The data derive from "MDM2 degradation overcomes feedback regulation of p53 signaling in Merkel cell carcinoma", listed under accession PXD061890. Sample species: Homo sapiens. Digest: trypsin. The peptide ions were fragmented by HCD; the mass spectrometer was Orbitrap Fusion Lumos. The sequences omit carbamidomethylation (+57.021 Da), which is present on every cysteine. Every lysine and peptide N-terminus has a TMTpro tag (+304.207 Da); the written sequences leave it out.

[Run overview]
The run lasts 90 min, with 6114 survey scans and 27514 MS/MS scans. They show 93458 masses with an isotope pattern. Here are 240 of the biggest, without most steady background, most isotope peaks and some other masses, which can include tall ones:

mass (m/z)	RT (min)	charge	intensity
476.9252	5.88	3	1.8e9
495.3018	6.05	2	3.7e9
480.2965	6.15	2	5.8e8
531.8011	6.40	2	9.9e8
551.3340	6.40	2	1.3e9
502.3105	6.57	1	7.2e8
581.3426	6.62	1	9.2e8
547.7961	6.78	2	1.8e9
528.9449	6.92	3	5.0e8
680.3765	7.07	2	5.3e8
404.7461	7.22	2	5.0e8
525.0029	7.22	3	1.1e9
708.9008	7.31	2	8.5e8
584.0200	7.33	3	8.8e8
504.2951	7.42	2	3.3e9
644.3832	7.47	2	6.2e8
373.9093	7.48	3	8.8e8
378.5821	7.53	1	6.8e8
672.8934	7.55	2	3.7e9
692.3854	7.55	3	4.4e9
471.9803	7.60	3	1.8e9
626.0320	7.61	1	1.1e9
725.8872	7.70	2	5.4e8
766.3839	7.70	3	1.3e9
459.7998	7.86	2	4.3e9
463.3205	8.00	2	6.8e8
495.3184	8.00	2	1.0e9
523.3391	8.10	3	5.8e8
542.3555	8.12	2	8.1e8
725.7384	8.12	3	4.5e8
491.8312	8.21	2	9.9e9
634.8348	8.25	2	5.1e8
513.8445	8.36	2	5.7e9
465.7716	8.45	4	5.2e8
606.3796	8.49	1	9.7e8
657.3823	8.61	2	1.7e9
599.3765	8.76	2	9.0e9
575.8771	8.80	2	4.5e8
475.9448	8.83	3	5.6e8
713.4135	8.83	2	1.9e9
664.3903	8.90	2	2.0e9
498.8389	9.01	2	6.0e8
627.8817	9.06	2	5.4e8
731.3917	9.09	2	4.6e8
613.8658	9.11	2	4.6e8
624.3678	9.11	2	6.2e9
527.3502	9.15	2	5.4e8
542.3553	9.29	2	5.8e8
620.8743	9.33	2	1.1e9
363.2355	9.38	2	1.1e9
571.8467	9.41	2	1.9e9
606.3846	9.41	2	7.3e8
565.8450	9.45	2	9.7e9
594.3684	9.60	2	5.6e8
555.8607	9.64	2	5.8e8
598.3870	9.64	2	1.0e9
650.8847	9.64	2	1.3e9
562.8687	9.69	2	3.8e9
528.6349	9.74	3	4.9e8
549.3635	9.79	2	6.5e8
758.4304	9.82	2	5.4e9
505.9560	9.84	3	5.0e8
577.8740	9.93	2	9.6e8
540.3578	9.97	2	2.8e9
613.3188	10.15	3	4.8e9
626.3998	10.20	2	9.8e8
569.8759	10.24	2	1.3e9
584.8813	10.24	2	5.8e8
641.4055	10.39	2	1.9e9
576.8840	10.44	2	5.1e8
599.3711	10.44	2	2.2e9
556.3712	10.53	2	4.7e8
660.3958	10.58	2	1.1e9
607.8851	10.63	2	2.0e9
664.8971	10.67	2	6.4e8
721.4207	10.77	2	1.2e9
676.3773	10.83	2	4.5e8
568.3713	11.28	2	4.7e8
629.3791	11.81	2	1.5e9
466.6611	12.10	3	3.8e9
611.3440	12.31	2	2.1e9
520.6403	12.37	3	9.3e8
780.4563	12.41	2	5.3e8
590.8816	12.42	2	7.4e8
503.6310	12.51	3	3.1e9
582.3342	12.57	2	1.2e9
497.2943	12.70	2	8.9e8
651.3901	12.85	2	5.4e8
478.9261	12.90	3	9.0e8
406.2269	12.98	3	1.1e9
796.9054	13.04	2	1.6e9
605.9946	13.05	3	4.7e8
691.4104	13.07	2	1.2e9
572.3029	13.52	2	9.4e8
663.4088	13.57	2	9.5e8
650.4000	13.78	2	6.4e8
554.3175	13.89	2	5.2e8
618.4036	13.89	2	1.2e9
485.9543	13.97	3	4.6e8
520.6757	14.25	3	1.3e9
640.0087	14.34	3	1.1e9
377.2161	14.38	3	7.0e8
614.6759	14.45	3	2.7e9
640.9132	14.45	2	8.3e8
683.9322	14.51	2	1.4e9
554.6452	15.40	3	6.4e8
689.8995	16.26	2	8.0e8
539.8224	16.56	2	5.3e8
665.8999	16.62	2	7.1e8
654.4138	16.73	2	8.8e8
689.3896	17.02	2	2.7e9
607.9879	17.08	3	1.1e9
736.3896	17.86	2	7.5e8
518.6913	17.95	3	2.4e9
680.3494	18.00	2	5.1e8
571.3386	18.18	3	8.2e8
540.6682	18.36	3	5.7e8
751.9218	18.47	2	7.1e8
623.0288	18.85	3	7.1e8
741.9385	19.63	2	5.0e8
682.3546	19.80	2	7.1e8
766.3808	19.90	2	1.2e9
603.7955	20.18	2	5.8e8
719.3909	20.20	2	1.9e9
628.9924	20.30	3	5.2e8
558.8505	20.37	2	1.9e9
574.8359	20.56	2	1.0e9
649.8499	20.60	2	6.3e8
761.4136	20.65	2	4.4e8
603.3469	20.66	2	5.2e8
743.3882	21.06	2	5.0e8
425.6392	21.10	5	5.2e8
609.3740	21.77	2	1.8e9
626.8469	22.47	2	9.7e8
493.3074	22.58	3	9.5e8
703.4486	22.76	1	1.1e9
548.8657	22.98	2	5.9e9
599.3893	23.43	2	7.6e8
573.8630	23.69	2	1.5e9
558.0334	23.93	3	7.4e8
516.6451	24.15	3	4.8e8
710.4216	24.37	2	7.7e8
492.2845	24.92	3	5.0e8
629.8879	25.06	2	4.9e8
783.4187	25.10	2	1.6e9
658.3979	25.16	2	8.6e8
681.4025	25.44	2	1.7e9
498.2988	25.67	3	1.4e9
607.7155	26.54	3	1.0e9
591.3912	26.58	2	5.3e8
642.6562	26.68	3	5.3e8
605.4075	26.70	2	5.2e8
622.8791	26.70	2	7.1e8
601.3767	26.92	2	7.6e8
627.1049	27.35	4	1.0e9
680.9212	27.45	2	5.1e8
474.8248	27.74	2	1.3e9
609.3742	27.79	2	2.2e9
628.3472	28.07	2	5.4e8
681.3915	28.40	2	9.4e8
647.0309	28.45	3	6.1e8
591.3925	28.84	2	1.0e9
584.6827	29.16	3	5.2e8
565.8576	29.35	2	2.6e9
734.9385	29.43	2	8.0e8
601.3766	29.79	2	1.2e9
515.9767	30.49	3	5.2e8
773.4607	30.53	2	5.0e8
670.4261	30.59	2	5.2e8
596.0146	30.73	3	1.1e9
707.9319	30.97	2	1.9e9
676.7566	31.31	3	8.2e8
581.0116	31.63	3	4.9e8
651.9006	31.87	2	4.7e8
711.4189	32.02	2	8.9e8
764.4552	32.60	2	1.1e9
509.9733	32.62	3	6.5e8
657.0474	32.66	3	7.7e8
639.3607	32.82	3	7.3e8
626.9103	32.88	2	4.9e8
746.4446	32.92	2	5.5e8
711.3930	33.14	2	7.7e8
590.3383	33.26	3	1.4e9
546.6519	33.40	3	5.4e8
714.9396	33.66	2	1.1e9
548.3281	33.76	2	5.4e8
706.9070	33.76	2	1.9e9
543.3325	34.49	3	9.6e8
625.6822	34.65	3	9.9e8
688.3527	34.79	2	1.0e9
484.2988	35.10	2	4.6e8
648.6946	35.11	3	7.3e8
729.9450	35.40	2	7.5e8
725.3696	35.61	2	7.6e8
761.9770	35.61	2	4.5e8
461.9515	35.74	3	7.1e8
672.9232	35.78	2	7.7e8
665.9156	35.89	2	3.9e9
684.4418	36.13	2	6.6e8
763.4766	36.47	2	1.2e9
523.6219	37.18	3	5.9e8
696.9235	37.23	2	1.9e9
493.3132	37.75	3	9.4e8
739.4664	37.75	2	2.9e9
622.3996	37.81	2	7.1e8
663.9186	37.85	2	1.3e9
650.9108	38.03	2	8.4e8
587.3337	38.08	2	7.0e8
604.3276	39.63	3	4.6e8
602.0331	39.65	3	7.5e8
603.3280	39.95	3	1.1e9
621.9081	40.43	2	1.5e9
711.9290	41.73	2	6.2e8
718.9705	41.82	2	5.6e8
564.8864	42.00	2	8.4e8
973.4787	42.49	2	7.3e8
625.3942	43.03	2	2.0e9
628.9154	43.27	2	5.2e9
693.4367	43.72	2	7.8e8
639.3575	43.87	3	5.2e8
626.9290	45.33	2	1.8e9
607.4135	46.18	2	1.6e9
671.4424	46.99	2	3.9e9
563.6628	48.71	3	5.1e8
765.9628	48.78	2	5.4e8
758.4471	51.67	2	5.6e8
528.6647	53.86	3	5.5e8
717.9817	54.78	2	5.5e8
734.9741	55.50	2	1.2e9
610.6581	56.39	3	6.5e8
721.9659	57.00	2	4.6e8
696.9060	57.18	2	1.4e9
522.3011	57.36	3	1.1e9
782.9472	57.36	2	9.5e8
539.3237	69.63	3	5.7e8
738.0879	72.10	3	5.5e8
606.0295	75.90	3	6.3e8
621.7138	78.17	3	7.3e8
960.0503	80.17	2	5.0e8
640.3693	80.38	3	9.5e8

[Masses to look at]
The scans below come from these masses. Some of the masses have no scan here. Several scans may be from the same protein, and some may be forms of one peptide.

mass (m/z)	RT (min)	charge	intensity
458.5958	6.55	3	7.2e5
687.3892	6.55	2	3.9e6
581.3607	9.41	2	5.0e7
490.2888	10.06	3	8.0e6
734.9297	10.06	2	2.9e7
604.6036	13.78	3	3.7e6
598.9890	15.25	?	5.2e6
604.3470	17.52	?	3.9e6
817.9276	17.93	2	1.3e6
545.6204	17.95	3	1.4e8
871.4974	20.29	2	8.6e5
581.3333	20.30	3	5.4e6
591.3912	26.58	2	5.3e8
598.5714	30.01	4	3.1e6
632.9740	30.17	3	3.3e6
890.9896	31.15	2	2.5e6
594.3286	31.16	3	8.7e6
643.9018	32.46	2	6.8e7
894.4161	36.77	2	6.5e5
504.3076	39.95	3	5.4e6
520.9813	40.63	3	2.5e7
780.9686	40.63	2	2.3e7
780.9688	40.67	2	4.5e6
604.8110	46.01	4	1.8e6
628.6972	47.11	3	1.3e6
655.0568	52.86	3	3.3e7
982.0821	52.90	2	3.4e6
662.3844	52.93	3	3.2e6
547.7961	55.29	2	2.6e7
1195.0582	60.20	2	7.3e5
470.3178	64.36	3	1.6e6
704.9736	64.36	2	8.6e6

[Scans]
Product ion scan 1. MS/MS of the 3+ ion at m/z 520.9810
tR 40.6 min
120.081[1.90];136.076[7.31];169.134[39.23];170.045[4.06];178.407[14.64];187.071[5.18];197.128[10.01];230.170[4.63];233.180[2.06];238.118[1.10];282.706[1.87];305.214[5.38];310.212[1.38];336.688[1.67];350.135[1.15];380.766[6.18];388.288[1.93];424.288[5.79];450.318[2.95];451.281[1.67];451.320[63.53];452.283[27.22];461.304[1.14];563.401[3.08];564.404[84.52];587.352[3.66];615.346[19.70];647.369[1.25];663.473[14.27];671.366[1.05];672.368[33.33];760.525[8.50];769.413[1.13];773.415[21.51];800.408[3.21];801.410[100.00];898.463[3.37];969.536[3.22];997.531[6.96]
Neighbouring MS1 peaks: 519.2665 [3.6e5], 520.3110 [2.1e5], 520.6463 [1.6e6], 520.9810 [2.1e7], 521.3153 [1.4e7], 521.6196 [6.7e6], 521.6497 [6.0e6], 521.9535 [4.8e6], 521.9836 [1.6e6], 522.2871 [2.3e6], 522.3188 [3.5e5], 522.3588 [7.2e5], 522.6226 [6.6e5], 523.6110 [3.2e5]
Possible identities:
#1 FYGEPVIK	0.99
Peak identities: 801.410 [b4], 564.404 [y2], 451.320 [y1], 169.134 [int. PV-CO], 672.368 [b3], 452.283 [b1], 773.415 [a4], 615.346 [b2], 663.473 [y3], 197.128 [int. PV], 760.525 [y4], 136.076 [imm. Y], 997.531 [b6], 380.766 [y4(2+)], 424.288 [a1], 305.214 [cleaved tag], 187.071 [int. GE], 587.352 [a2], 898.463 [b5], 969.536 [a6], 120.081 [imm. F], 282.706 [y2(2+)], 310.212 [int. PVI], 350.135 [int. YGE]

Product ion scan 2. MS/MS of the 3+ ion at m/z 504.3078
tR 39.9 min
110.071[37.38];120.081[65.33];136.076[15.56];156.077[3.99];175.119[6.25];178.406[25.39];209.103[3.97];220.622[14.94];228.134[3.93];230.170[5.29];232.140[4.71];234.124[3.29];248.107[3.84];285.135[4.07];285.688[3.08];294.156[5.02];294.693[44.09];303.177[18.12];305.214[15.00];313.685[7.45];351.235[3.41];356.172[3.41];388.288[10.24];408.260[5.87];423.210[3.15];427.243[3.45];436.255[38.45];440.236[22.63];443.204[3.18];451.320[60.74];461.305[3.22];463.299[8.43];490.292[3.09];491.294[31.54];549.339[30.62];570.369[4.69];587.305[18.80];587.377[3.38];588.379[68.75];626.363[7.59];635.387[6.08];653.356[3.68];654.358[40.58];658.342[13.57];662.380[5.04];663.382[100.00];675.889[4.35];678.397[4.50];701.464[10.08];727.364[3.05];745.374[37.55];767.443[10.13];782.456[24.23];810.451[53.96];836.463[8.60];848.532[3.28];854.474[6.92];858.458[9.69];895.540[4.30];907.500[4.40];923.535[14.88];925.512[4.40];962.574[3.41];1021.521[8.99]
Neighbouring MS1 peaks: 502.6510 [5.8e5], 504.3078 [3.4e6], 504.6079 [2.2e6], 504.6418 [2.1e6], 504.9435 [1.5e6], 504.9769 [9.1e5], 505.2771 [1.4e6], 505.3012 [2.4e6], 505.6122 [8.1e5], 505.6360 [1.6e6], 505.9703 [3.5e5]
Possible identities:
#1 MINFIHK	0.99
Peak identities: 663.382 [b3], 588.379 [y2], 120.081 [imm. F], 451.320 [y1], 810.451 [b4], 294.693 [y2(2+)], 436.255 [b1], 110.071 [imm. H], 549.339 [b2], 782.456 [a4], 305.214 [cleaved tag], 923.535 [b5], 701.464 [y3], 635.387 [a3], 408.260 [a1], 570.369 [y2-H2O], 895.540 [a5], 228.134 [int. IN], 351.235 [y3(2+)], 962.574 [y5], 848.532 [y4]

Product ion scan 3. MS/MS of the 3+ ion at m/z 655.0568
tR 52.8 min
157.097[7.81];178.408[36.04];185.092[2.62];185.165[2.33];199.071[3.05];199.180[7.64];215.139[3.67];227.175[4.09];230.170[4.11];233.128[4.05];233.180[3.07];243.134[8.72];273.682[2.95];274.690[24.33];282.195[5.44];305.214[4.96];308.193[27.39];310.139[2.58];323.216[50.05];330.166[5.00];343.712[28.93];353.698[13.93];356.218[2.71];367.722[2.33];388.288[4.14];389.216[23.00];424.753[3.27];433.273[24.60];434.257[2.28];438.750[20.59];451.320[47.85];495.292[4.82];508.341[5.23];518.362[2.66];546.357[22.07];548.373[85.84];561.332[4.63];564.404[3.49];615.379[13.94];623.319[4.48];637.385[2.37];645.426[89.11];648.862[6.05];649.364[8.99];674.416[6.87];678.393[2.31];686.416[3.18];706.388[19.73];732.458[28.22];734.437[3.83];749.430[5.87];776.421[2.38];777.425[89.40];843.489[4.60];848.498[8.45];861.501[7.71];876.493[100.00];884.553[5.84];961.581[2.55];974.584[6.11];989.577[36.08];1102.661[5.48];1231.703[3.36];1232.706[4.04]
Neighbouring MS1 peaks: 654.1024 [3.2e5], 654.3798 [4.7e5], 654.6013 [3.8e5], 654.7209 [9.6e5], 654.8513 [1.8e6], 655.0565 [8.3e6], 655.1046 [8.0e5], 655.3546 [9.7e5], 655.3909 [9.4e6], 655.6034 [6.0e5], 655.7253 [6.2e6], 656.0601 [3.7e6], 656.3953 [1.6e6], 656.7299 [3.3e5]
Possible identities:
#1 QICAVILESPPK	0.99
Peak identities: 876.493 [b5], 777.425 [b4], 645.426 [y3], 548.373 [y2], 323.216 [y3(2+)], 451.320 [y1], 989.577 [b6], 732.458 [y4], 433.273 [b1], 274.690 [y2(2+)], 546.357 [b2], 706.388 [b3], 243.134 [int. LE], 848.498 [a5], 157.097 [int. SP-CO], 861.501 [y5], 199.180 [int. IL-CO], 974.584 [y6], 749.430 [a4], 1102.661 [b7], 330.166 [int. LES], 305.214 [cleaved tag], 843.489 [y5-H2O], 227.175 [int. IL], 1232.706 [b8 iso1], 215.139 [int. LE-CO], 1231.703 [b8], 356.218 [int. ILE], 518.362 [a2], 185.092 [int. SP], 961.581 [a6], 678.393 [a3]

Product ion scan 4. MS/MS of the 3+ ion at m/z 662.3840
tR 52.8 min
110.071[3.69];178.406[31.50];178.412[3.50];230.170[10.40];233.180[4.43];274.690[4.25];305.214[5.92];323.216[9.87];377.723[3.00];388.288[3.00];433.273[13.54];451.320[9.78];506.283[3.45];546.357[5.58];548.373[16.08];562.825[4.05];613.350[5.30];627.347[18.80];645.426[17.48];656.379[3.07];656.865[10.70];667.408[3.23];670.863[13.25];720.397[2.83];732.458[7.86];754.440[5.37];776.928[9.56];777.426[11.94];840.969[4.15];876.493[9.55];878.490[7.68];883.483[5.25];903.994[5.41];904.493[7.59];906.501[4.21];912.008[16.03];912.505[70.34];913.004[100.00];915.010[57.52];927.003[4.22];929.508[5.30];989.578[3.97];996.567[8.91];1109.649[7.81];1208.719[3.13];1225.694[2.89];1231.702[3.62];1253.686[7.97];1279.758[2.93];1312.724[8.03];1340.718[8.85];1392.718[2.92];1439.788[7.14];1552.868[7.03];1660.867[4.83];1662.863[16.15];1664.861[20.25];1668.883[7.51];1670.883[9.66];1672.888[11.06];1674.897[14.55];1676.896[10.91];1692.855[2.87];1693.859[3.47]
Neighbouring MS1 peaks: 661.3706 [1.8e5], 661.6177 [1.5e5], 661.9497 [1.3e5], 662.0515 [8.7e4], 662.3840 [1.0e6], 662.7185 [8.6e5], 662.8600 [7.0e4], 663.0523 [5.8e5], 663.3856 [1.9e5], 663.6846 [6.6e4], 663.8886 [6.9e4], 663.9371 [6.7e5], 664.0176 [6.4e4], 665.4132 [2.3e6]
Against scan 3, this peptide measures about 21.98 Da heavier. Recurring here: that scan's b5, b6, y1, y2, y2(2+), y3, y3(2+) and y4. Moved by the same mass: that scan's b8 to 1253.686, y5 to 883.483, y6 to 996.567.
Possible identities:
#1 QICAVILESPPK plus a sodium ion in place of a proton (+21.982 Da), site not determined	0.90
Peak identities: 645.426 [y3], 548.373 [y2], 433.273 [b1], 777.426 [b4], 323.216 [y3(2+)], 451.320 [y1], 876.493 [b5], 996.567 [y6], 1340.718 [b9], 1312.724 [a9], 1253.686 [b8], 732.458 [y4], 1109.649 [y7], 1439.788 [y10], 1552.868 [y11], 305.214 [cleaved tag], 546.357 [b2], 883.483 [y5], 274.690 [y2(2+)], 989.578 [b6], 1208.719 [y8], 656.379 [p-H2O(3+)], 1279.758 [y9], 1225.694 [a8], 720.397 [y10(2+)]

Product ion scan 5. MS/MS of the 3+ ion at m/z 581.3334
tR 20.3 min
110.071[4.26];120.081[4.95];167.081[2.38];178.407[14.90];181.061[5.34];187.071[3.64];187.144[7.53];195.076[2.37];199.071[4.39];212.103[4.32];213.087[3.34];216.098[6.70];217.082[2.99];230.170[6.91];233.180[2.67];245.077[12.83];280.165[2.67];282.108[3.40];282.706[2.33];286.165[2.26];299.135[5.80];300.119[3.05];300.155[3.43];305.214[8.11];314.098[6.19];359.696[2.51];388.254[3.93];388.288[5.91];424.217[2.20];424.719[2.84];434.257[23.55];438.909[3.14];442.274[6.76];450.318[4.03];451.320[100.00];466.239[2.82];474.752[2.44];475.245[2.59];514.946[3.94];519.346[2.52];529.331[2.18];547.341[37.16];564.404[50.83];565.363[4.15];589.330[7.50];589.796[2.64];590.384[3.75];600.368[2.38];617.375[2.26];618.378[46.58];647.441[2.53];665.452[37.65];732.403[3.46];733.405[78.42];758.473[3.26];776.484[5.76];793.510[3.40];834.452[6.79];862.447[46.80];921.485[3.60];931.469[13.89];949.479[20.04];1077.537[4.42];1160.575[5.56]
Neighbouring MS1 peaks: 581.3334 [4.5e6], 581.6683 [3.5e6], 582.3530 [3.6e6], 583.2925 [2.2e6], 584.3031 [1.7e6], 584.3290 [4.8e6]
Possible identities:
#1 ELADESQTLK	0.99
Peak identities: 451.320 [y1], 733.405 [b4], 564.404 [y2], 862.447 [b5], 618.378 [b3], 665.452 [y3], 547.341 [b2], 434.257 [b1], 949.479 [b6], 931.469 [b6-H2O], 245.077 [int. DE], 305.214 [cleaved tag], 834.452 [a5], 216.098 [int. SQ], 776.484 [y4-NH3], 1160.575 [b8-H2O], 1077.537 [b7], 199.071 [int. ES-H2O], 388.254 [y4-H2O(2+)], 590.384 [a3], 187.071 [int. AD], 921.485 [a6], 300.155 [int. LAD], 793.510 [y4], 217.082 [int. ES], 647.441 [y3-H2O], 519.346 [a2], 600.368 [b3-H2O], 282.706 [y2(2+)], 529.331 [b2-H2O]

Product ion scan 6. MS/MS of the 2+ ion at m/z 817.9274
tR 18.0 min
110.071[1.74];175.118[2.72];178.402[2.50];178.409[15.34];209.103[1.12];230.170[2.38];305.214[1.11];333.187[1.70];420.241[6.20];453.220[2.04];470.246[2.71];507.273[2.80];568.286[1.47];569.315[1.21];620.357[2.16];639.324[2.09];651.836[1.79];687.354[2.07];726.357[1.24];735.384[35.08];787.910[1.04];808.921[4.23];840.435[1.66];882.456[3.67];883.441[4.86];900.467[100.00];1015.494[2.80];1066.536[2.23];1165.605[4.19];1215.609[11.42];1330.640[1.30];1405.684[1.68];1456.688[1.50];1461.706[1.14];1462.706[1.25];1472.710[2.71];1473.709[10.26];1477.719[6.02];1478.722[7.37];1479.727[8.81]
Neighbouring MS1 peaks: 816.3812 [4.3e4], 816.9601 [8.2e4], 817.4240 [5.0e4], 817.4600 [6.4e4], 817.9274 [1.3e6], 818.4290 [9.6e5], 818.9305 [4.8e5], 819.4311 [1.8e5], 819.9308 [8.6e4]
Possible identities:
#1 DSLDPSFVHASR	0.99
Peak identities: 900.467 [y8], 735.384 [b4], 1215.609 [y11], 420.241 [b1], 883.441 [y8-NH3], 808.921 [p-H2O(2+)], 1165.605 [b8], 882.456 [y8-H2O], 1015.494 [y9], 507.273 [b2], 175.118 [y1], 470.246 [y4], 1066.536 [b7], 620.357 [b3], 639.324 [int. PSFVHA], 687.354 [b10(2+)], 453.220 [y4-NH3], 651.836 [b9(2+)], 110.071 [imm. H], 333.187 [y3], 568.286 [int. PSFVH], 569.315 [y5], 209.103 [int. HA], 305.214 [cleaved tag]

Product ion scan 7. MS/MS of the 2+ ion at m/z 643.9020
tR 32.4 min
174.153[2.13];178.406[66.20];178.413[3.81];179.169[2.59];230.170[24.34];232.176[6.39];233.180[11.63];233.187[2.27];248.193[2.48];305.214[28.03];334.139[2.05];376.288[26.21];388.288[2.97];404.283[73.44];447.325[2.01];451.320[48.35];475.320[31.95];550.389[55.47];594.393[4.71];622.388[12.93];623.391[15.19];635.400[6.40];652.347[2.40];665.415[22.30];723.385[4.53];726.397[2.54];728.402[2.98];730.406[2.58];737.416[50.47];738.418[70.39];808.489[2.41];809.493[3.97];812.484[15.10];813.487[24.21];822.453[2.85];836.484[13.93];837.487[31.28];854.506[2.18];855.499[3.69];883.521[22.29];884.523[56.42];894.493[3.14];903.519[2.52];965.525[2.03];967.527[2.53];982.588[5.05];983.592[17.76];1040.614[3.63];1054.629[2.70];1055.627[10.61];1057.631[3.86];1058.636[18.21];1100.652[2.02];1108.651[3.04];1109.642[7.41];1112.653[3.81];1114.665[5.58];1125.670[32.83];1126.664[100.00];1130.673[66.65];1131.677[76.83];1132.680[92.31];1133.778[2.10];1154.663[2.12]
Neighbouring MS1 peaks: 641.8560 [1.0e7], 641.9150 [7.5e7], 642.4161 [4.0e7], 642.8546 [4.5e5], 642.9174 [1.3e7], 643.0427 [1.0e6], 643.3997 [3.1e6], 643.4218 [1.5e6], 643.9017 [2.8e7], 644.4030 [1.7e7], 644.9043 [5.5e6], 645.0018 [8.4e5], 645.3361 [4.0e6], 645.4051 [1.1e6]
Possible identities: unknown

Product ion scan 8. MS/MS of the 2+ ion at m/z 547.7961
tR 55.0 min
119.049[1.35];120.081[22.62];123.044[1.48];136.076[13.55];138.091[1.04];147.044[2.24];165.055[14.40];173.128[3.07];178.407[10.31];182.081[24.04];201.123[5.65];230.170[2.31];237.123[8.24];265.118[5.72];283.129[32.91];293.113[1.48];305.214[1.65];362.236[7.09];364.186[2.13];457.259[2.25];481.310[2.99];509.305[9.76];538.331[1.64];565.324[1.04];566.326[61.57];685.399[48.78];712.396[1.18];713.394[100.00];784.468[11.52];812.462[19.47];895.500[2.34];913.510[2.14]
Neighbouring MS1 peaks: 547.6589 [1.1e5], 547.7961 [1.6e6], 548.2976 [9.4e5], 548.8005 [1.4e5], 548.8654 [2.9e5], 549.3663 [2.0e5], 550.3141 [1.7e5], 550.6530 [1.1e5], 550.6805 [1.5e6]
Possible identities:
#1 GFGFVTY	0.99
Peak identities: 713.394 [b4], 566.326 [b3], 685.399 [a4], 283.129 [y2], 182.081 [y1], 120.081 [imm. F], 812.462 [b5], 136.076 [imm. Y], 784.468 [a5], 509.305 [b2], 362.236 [b1], 265.118 [y2-H2O], 201.123 [int. VT], 173.128 [int. VT-CO], 481.310 [a2], 895.500 [b6-H2O], 913.510 [b6], 364.186 [y3-H2O], 305.214 [cleaved tag], 538.331 [a3]

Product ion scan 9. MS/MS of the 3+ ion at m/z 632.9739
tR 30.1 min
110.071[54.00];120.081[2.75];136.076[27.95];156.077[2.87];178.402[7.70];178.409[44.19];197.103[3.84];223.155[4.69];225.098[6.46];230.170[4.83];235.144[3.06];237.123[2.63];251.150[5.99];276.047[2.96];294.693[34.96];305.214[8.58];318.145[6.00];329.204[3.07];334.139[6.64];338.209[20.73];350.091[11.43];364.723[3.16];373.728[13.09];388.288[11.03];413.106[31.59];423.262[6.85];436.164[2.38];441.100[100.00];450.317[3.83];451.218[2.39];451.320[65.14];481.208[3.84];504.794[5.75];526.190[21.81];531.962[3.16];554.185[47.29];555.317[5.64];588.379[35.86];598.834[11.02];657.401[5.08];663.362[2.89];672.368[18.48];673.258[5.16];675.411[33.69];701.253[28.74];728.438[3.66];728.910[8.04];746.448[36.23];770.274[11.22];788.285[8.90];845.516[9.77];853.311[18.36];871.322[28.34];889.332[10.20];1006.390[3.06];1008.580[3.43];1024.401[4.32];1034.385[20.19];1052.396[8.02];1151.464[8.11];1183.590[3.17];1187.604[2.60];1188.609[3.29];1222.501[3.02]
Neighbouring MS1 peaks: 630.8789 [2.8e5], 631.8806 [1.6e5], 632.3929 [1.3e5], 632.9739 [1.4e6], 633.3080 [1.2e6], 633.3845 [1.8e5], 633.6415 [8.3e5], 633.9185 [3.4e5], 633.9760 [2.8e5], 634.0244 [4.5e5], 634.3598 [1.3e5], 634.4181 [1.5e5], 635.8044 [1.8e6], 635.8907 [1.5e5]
Possible identities: unassigned

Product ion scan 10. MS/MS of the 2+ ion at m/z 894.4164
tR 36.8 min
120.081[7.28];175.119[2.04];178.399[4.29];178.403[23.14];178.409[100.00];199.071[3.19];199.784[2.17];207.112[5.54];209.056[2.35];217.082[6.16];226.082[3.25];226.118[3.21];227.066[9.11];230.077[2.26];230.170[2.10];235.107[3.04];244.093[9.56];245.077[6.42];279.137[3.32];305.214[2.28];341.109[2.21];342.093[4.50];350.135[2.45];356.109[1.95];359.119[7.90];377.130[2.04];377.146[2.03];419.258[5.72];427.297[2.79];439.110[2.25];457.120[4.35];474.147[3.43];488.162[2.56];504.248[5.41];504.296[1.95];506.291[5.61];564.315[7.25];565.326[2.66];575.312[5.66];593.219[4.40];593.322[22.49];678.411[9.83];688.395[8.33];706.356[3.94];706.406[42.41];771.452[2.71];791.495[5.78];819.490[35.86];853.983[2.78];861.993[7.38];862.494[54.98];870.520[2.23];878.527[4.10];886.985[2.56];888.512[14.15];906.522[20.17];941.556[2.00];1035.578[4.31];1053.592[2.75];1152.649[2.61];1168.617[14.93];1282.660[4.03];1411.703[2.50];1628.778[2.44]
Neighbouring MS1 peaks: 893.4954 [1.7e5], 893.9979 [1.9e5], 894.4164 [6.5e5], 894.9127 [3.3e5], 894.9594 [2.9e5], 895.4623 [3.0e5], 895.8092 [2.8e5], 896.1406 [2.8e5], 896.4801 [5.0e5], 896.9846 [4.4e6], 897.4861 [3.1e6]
Possible identities:
#1 NSSLLSFDNEDEN	0.99
Peak identities: 706.406 [b4], 819.490 [b5], 593.322 [b3], 906.522 [b6], 1168.617 [b8], 888.512 [b6-H2O], 678.411 [a4], 244.093 [y2-H2O], 688.395 [b4-H2O], 359.119 [y3-H2O], 120.081 [imm. F], 245.077 [y2-NH3], 791.495 [a5], 419.258 [b1], 575.312 [b3-H2O], 506.291 [b2], 207.112 [int. SF-CO], 1035.578 [b7-H2O], 878.527 [a6], 1282.660 [b9], 474.147 [int. DNED], 235.107 [int. SF], 1053.592 [b7], 565.326 [a3], 488.162 [y4-H2O], 1411.703 [b10], 350.135 [int. SFD], 305.214 [cleaved tag], 230.077 [int. DN], 377.130 [y3], 377.146 [int. FDN]

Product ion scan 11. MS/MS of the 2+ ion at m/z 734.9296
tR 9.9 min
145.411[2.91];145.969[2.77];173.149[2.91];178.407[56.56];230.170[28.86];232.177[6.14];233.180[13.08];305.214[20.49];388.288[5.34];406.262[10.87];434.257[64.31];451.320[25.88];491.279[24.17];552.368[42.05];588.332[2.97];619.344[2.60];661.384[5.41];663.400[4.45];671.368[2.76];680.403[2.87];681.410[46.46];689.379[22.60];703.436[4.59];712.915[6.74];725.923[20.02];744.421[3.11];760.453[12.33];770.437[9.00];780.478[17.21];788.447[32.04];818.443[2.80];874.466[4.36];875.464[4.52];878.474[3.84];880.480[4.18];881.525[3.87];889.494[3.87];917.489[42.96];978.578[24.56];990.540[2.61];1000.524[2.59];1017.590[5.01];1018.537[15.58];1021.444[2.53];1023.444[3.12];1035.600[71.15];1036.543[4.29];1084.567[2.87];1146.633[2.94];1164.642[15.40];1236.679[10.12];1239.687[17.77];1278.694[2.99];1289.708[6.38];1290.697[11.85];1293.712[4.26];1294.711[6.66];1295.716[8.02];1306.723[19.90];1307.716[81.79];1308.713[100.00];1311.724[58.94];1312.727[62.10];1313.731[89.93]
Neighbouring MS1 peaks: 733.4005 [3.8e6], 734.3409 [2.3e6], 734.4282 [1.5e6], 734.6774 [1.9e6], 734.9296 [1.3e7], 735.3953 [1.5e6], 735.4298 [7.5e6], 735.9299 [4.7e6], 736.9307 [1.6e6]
Possible identities:
#1 EGPTVETK	0.99
Peak identities: 1035.600 [y7], 434.257 [b1], 681.410 [y3], 917.489 [b6], 552.368 [y2], 788.447 [b5], 451.320 [y1], 978.578 [y6], 491.279 [b2], 689.379 [b4], 305.214 [cleaved tag], 725.923 [p-H2O(2+)], 780.478 [y4], 1018.537 [b7], 760.453 [a5], 406.262 [a1], 770.437 [b5-H2O], 661.384 [a4], 1017.590 [y7-H2O], 663.400 [y3-H2O], 881.525 [y5], 889.494 [a6], 588.332 [b3], 671.368 [b4-H2O], 990.540 [a7], 1000.524 [b7-H2O]

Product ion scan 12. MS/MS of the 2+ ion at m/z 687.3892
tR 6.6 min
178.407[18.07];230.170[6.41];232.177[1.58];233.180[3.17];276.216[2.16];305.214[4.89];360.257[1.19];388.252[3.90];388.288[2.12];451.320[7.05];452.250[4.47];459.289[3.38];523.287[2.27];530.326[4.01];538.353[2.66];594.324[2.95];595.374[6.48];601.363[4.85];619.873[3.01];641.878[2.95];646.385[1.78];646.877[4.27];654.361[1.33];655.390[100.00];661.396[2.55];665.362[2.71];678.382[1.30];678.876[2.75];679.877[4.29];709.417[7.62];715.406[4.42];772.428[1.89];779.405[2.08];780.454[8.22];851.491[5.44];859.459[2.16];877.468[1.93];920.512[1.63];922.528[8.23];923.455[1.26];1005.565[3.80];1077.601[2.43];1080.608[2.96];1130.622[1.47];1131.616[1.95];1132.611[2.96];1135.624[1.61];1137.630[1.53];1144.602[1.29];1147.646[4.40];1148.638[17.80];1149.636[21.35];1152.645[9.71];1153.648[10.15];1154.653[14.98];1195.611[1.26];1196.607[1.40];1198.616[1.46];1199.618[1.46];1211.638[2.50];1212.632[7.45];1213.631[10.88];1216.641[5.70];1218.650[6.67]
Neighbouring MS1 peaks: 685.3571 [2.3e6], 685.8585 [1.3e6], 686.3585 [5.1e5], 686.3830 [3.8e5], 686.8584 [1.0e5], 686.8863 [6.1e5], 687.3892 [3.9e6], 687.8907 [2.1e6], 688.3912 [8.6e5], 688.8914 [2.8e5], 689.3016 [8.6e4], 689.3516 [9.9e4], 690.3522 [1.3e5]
Possible identities:
#1 M[Oxidation]AAANGSK	0.99
Peak identities: 655.390 [p-CH4SO(2+)], 922.528 [y7], 780.454 [y5], 709.417 [y4], 451.320 [y1], 595.374 [y3], 851.491 [y6], 305.214 [cleaved tag], 601.363 [b4-CH4SO], 452.250 [b1], 715.406 [b5-CH4SO], 530.326 [b3-CH4SO], 459.289 [b2-CH4SO], 594.324 [b3], 678.876 [p-NH3(2+)], 665.362 [b4], 538.353 [y2], 523.287 [b2], 859.459 [b7-CH4SO], 779.405 [b5], 772.428 [b6-CH4SO], 678.382 [p-H2O(2+)], 923.455 [b7]

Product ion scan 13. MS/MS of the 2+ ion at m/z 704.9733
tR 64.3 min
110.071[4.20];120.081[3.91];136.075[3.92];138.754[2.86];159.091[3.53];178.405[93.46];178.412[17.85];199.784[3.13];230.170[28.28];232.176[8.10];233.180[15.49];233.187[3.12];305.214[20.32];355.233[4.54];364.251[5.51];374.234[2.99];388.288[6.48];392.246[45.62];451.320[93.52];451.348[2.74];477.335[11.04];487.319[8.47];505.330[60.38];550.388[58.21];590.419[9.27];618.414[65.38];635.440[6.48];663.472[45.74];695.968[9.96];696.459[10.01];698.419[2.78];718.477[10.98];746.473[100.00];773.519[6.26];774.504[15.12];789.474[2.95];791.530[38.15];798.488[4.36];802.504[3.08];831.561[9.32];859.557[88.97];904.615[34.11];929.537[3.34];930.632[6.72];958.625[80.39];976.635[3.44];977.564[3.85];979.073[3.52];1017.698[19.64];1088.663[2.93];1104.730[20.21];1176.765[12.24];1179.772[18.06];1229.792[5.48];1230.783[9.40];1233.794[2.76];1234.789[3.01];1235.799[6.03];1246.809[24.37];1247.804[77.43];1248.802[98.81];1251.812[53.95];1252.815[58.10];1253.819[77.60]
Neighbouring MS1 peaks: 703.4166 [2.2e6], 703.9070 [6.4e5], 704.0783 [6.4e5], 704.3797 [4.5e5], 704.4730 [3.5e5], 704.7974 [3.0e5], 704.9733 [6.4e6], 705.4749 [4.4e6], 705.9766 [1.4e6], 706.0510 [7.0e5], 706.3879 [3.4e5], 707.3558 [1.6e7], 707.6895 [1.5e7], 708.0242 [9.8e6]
Possible identities:
#1 SLLQLVK	0.85
#2 SILQLVK	0.10
These differ only by I and L, which have the same mass.
Peak identities for the leading candidate: 746.473 [b4], 451.320 [y1], 859.557 [b5], 958.625 [b6], 618.414 [b3], 505.330 [b2], 550.388 [y2], 663.472 [y3], 392.246 [b1], 791.530 [y4], 904.615 [y5], 305.214 [cleaved tag], 1017.698 [y6], 774.504 [y4-NH3], 477.335 [a2], 718.477 [a4], 696.459 [p-NH3(2+)], 695.968 [p-H2O(2+)], 831.561 [a5], 590.419 [a3], 487.319 [b2-H2O], 930.632 [a6], 773.519 [y4-H2O], 364.251 [a1], 355.233 [int. LLQ]

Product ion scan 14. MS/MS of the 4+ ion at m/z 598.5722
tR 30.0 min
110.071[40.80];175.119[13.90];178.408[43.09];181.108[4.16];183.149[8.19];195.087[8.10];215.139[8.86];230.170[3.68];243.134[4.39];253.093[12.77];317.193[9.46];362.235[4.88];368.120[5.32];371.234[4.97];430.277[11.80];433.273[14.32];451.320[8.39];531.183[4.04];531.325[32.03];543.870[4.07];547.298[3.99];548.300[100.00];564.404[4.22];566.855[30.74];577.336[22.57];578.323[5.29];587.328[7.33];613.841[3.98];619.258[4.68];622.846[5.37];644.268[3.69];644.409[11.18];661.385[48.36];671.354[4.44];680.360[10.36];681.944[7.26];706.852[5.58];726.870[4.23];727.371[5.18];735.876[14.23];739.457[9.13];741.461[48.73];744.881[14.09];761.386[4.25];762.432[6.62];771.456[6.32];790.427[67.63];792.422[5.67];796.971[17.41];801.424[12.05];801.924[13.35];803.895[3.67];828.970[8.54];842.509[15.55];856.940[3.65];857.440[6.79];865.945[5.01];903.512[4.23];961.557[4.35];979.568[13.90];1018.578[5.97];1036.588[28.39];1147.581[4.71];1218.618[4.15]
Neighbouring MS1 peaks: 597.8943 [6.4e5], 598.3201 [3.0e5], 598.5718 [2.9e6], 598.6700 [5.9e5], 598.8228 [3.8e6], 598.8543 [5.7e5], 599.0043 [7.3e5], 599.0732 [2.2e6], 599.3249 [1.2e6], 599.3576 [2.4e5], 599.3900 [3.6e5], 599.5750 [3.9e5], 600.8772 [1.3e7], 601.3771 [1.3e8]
Possible identities:
#1 GADLEIEDAHGHTPLTLAAR	0.99
Peak identities: 548.300 [b3], 790.427 [b5], 741.461 [y7], 661.385 [b4], 110.071 [imm. H], 531.325 [y5], 1036.588 [y10], 842.509 [y8], 433.273 [b2], 735.876 [y14-H2O(2+)], 744.881 [y14(2+)], 175.119 [y1], 979.568 [y9], 801.924 [y15(2+) iso1], 801.424 [y15(2+)], 430.277 [y4], 644.409 [y6], 680.360 [y13(2+)], 317.193 [y3], 215.139 [int. LT], 195.087 [int. HG], 587.328 [y11(2+)], 857.440 [y16-H2O(2+) iso1], 762.432 [a5], 1018.578 [y10-H2O], 792.422 [y15-H2O(2+)], 706.852 [b11(2+)], 622.846 [y12(2+)], 578.323 [y11-H2O(2+)], 865.945 [y16(2+)], 371.234 [y7(2+)], 362.235 [b1], 1147.581 [b8], 671.354 [y13-H2O(2+)], 243.134 [int. LE], 961.557 [y9-H2O], 903.512 [b6], 1218.618 [b9], 613.841 [y12-H2O(2+)], 856.940 [y16-H2O(2+)]

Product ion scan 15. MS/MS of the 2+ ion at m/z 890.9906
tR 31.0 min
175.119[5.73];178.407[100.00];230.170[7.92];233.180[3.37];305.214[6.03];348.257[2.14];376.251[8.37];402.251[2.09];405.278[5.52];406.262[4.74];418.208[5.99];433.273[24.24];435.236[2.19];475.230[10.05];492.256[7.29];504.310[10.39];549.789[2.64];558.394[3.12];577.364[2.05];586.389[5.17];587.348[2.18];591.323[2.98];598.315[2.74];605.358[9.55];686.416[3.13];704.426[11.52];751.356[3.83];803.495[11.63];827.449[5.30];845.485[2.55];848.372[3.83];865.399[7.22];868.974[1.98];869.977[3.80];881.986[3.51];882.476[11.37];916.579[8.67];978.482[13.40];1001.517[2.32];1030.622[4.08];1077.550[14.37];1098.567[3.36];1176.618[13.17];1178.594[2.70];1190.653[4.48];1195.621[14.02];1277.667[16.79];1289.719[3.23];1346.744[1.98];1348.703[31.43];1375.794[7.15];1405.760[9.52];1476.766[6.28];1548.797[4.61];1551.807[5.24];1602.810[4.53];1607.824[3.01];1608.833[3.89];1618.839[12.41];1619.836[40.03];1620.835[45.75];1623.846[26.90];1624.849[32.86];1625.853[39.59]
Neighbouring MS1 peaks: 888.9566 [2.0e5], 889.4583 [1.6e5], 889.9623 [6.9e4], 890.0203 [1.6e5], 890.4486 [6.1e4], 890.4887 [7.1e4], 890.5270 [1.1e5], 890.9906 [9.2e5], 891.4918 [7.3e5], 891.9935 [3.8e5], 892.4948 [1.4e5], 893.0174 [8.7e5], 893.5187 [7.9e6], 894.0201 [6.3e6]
Possible identities:
#1 QATVVLNCVGPYR	0.99
Peak identities: 1348.703 [y12], 433.273 [b1], 1277.667 [y11], 1077.550 [y9], 978.482 [y8], 1176.618 [y10], 803.495 [b5], 704.426 [b4], 882.476 [p-NH3(2+)], 504.310 [b2], 475.230 [y4-NH3], 605.358 [b3], 916.579 [b6], 492.256 [y4], 865.399 [y7], 305.214 [cleaved tag], 418.208 [y3-NH3], 175.119 [y1], 405.278 [a1], 1190.653 [b8], 1030.622 [b7], 848.372 [y7-NH3], 751.356 [y6], 881.986 [p-H2O(2+)], 1289.719 [b9], 686.416 [b4-H2O], 591.323 [y5], 435.236 [y3], 587.348 [b3-H2O], 577.364 [a3], 1346.744 [b10]

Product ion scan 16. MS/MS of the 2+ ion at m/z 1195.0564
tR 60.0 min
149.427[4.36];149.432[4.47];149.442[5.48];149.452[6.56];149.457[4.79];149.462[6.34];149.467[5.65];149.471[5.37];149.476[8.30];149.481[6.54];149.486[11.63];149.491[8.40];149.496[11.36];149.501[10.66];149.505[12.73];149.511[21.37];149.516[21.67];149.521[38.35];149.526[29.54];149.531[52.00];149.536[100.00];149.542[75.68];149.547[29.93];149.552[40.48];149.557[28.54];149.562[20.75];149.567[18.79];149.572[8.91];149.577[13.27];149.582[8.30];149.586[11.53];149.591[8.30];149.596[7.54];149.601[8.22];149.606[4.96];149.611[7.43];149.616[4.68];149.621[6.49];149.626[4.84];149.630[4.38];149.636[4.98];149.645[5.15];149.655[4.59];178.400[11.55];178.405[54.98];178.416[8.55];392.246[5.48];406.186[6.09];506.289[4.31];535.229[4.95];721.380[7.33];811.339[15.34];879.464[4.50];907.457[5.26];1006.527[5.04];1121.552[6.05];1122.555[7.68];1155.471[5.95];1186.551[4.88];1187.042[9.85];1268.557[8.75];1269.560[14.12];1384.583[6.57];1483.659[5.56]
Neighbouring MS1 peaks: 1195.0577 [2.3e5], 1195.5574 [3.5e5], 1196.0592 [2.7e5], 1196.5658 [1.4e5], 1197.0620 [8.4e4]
Possible identities:
#1 SNTNWVDITQDFEEACR	0.90
Peak identities: 811.339 [y6], 1187.042 [p-NH3(2+) iso1], 1268.557 [y10], 1122.555 [b7 iso1], 721.380 [b4], 406.186 [y3], 1121.552 [b7], 1155.471 [y9], 392.246 [b1], 907.457 [b5], 1006.527 [b6], 535.229 [y4], 1186.551 [p-NH3(2+)], 879.464 [a5], 506.289 [b2]

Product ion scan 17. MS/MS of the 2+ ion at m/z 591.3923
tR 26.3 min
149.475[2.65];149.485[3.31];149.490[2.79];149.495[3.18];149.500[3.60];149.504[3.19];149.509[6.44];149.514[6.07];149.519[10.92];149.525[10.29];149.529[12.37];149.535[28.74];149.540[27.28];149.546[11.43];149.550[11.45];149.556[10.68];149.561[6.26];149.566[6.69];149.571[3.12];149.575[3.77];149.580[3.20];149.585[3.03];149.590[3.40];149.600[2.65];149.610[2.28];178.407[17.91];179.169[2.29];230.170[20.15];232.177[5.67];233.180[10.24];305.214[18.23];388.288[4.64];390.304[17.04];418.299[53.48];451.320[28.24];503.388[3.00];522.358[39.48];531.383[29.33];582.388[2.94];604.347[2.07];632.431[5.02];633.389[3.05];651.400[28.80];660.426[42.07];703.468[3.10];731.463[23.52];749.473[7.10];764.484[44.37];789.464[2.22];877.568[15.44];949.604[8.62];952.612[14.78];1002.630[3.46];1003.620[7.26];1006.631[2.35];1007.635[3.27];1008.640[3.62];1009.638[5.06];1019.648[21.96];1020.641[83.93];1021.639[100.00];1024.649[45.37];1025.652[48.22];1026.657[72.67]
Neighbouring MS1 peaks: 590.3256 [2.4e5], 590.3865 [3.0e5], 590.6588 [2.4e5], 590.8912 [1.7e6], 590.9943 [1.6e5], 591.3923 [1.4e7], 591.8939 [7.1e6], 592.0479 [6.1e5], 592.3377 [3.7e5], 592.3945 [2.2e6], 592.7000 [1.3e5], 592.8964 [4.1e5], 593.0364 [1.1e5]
Possible identities: no confident match

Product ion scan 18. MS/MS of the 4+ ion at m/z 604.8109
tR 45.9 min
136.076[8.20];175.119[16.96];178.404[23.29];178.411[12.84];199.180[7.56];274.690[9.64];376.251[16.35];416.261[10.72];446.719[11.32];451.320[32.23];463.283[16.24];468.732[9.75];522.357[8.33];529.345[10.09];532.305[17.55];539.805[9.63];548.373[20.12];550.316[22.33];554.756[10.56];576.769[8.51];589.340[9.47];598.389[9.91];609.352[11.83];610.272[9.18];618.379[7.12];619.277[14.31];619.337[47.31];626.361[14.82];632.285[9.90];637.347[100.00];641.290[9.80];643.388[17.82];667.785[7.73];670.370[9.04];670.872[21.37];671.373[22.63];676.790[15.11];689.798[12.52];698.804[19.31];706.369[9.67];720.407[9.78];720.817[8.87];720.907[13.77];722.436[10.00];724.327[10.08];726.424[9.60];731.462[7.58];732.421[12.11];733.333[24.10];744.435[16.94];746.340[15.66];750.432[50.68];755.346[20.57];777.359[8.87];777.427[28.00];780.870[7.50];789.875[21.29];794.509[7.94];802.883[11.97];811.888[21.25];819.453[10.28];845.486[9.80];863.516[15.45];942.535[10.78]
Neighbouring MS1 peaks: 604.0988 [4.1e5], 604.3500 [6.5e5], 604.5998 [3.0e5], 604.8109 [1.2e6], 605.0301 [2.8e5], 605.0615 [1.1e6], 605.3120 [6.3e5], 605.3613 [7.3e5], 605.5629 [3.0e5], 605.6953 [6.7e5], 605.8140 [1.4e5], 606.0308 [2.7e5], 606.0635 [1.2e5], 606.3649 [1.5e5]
Possible identities:
#1 ASSSILIDESEPTTNIQIR + a calcium ion in place of two protons (+37.947 Da) (site open)	0.90
Peak identities: 637.347 [b4], 750.432 [b5], 619.337 [b4-H2O], 550.316 [b3], 643.388 [y5], 532.305 [b3-H2O], 175.119 [y1], 744.435 [y6], 376.251 [b1], 463.283 [b2], 863.516 [b6], 626.361 [y5-NH3], 732.421 [b5-H2O], 609.352 [a4], 942.535 [y8], 416.261 [y3], 529.345 [y4], 722.436 [a5], 845.486 [y7], 726.424 [y6-H2O], 720.817 [y12(2+)], 777.359 [y13(2+)]

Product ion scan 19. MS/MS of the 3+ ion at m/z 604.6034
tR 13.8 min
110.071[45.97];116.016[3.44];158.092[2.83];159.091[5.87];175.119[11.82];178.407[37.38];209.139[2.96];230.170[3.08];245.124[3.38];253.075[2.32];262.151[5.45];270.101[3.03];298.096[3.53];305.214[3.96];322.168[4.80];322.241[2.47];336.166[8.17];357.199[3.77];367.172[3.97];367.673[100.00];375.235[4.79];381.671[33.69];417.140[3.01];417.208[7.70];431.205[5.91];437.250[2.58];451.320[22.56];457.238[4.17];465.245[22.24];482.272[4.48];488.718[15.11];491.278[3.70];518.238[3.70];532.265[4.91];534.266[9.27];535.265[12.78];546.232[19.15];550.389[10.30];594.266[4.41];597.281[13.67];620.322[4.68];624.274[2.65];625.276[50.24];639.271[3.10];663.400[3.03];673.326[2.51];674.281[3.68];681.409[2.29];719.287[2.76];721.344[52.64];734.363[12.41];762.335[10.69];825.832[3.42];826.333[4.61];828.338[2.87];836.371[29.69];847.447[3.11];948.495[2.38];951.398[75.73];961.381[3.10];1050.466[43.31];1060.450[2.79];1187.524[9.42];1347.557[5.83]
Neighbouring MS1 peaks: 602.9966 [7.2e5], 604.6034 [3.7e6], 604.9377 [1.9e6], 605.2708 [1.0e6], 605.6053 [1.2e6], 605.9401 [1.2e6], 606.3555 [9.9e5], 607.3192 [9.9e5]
Possible identities:
#1 CCHVDDWCLSR	0.99
Peak identities: 951.398 [y7], 721.344 [y5], 625.276 [b2], 110.071 [imm. H], 1050.466 [y8], 381.671 [b3(2+)], 836.371 [y6], 465.245 [b1], 546.232 [b6(2+)], 488.718 [b5(2+)], 597.281 [a2], 535.265 [y4], 175.119 [y1], 762.335 [b3], 1187.524 [y9], 431.205 [b4(2+)], 159.091 [imm. W], 1347.557 [y10], 262.151 [y2], 375.235 [y3], 594.266 [y9(2+)], 305.214 [cleaved tag], 518.238 [y4-NH3], 674.281 [y10(2+)], 298.096 [int. CH], 245.124 [y2-NH3], 639.271 [b7(2+)], 270.101 [int. CH-CO], 417.140 [int. DDW], 158.092 [y1-NH3], 719.287 [b8(2+)], 437.250 [a1]

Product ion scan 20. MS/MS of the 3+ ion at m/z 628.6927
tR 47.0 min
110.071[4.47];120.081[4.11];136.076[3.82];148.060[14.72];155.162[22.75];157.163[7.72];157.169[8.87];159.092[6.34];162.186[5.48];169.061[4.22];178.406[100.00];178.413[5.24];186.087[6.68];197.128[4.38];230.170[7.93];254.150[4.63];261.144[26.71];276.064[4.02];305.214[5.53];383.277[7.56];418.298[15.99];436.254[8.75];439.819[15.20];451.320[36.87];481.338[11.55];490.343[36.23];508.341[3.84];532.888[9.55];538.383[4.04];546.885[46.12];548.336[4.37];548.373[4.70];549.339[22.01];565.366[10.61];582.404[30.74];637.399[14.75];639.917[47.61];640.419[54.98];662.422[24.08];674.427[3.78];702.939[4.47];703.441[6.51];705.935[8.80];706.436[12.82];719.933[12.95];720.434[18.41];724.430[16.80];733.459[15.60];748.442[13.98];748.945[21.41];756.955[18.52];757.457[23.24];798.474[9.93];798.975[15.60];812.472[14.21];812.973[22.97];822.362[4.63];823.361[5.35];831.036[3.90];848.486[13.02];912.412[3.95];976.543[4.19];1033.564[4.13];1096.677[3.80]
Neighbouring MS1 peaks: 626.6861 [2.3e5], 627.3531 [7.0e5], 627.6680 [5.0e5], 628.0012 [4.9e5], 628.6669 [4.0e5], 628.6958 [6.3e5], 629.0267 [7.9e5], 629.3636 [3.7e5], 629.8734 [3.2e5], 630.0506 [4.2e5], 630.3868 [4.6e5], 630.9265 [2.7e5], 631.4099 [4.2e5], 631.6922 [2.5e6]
Possible identities: unassigned

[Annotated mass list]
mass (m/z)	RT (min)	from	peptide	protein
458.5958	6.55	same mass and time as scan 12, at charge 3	M[Oxidation]AAANGSK	PCBP4
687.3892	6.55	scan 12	M[Oxidation]AAANGSK	PCBP4
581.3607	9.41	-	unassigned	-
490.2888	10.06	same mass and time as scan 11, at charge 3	EGPTVETK	KIAA1143
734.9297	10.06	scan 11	EGPTVETK	KIAA1143
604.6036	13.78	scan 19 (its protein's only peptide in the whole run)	CCHVDDWCLSR	DMAC2 (rests on one peptide)
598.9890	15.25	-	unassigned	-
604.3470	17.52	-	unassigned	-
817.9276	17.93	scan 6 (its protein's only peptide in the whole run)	DSLDPSFVHASR	KHDRBS2 (rests on one peptide)
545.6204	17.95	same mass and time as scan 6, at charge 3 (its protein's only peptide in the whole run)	DSLDPSFVHASR	KHDRBS2 (rests on one peptide)
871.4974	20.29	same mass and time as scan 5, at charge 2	ELADESQTLK	NSFL1C
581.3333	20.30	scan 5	ELADESQTLK	NSFL1C
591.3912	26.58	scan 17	unassigned	-
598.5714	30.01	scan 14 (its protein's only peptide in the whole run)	GADLEIEDAHGHTPLTLAAR	ANKRD50 (rests on one peptide)
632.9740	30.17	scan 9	unassigned	-
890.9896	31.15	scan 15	QATVVLNCVGPYR	SCCPDH
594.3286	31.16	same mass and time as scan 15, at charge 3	QATVVLNCVGPYR	SCCPDH
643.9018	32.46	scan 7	unassigned	-
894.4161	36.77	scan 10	NSSLLSFDNEDEN	KIAA1143
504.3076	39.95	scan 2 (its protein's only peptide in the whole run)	MINFIHK	TEAD1 (or a close relative) (rests on one peptide)
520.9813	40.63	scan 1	FYGEPVIK	SCCPDH
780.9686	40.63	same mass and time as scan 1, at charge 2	FYGEPVIK	SCCPDH
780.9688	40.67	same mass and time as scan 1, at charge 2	FYGEPVIK	SCCPDH
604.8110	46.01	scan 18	ASSSILIDESEPTTNIQIR, carrying a calcium ion in place of two protons (+37.947 Da) at an undetermined site	NSFL1C
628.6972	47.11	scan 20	unassigned	-
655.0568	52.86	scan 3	QICAVILESPPK	PCBP4
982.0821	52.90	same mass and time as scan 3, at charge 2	QICAVILESPPK	PCBP4
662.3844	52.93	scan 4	QICAVILESPPK with a sodium ion in place of a proton (+21.982 Da) (unlocalised)	PCBP4
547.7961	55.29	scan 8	GFGFVTY	HNRNPA1 (or a close relative)
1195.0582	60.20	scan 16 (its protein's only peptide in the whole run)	SNTNWVDITQDFEEACR	NAA35 (rests on one peptide)
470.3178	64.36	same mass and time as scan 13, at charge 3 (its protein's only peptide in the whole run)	SLLQLVK	UBN1 (or a close relative) (rests on one peptide)
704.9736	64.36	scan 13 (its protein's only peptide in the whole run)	SLLQLVK	UBN1 (or a close relative) (rests on one peptide)

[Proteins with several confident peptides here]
- Scans 1 and 15: 2 peptides of Saccharopine dehydrogenase-like oxidoreductase (SCCPDH, Q8NBX0). These scans cover residues 91-111 of its 429 residues.
- Scans 3, 4 and 12: 2 peptides of Poly(rC)-binding protein 4 (PCBP4, P57723). These scans cover residues 165-176 and 386-393 of its 403 residues.
- Scans 5 and 18: 2 peptides of NSFL1 cofactor p47 (NSFL1C, Q9UNZ2). These scans cover residues 283-301 and 347-356 of its 370 residues.
- Scans 10 and 11: 2 peptides of Uncharacterized protein KIAA1143 (KIAA1143, Q96AT1). These scans cover residues 29-36 and 141-153 of its 154 residues.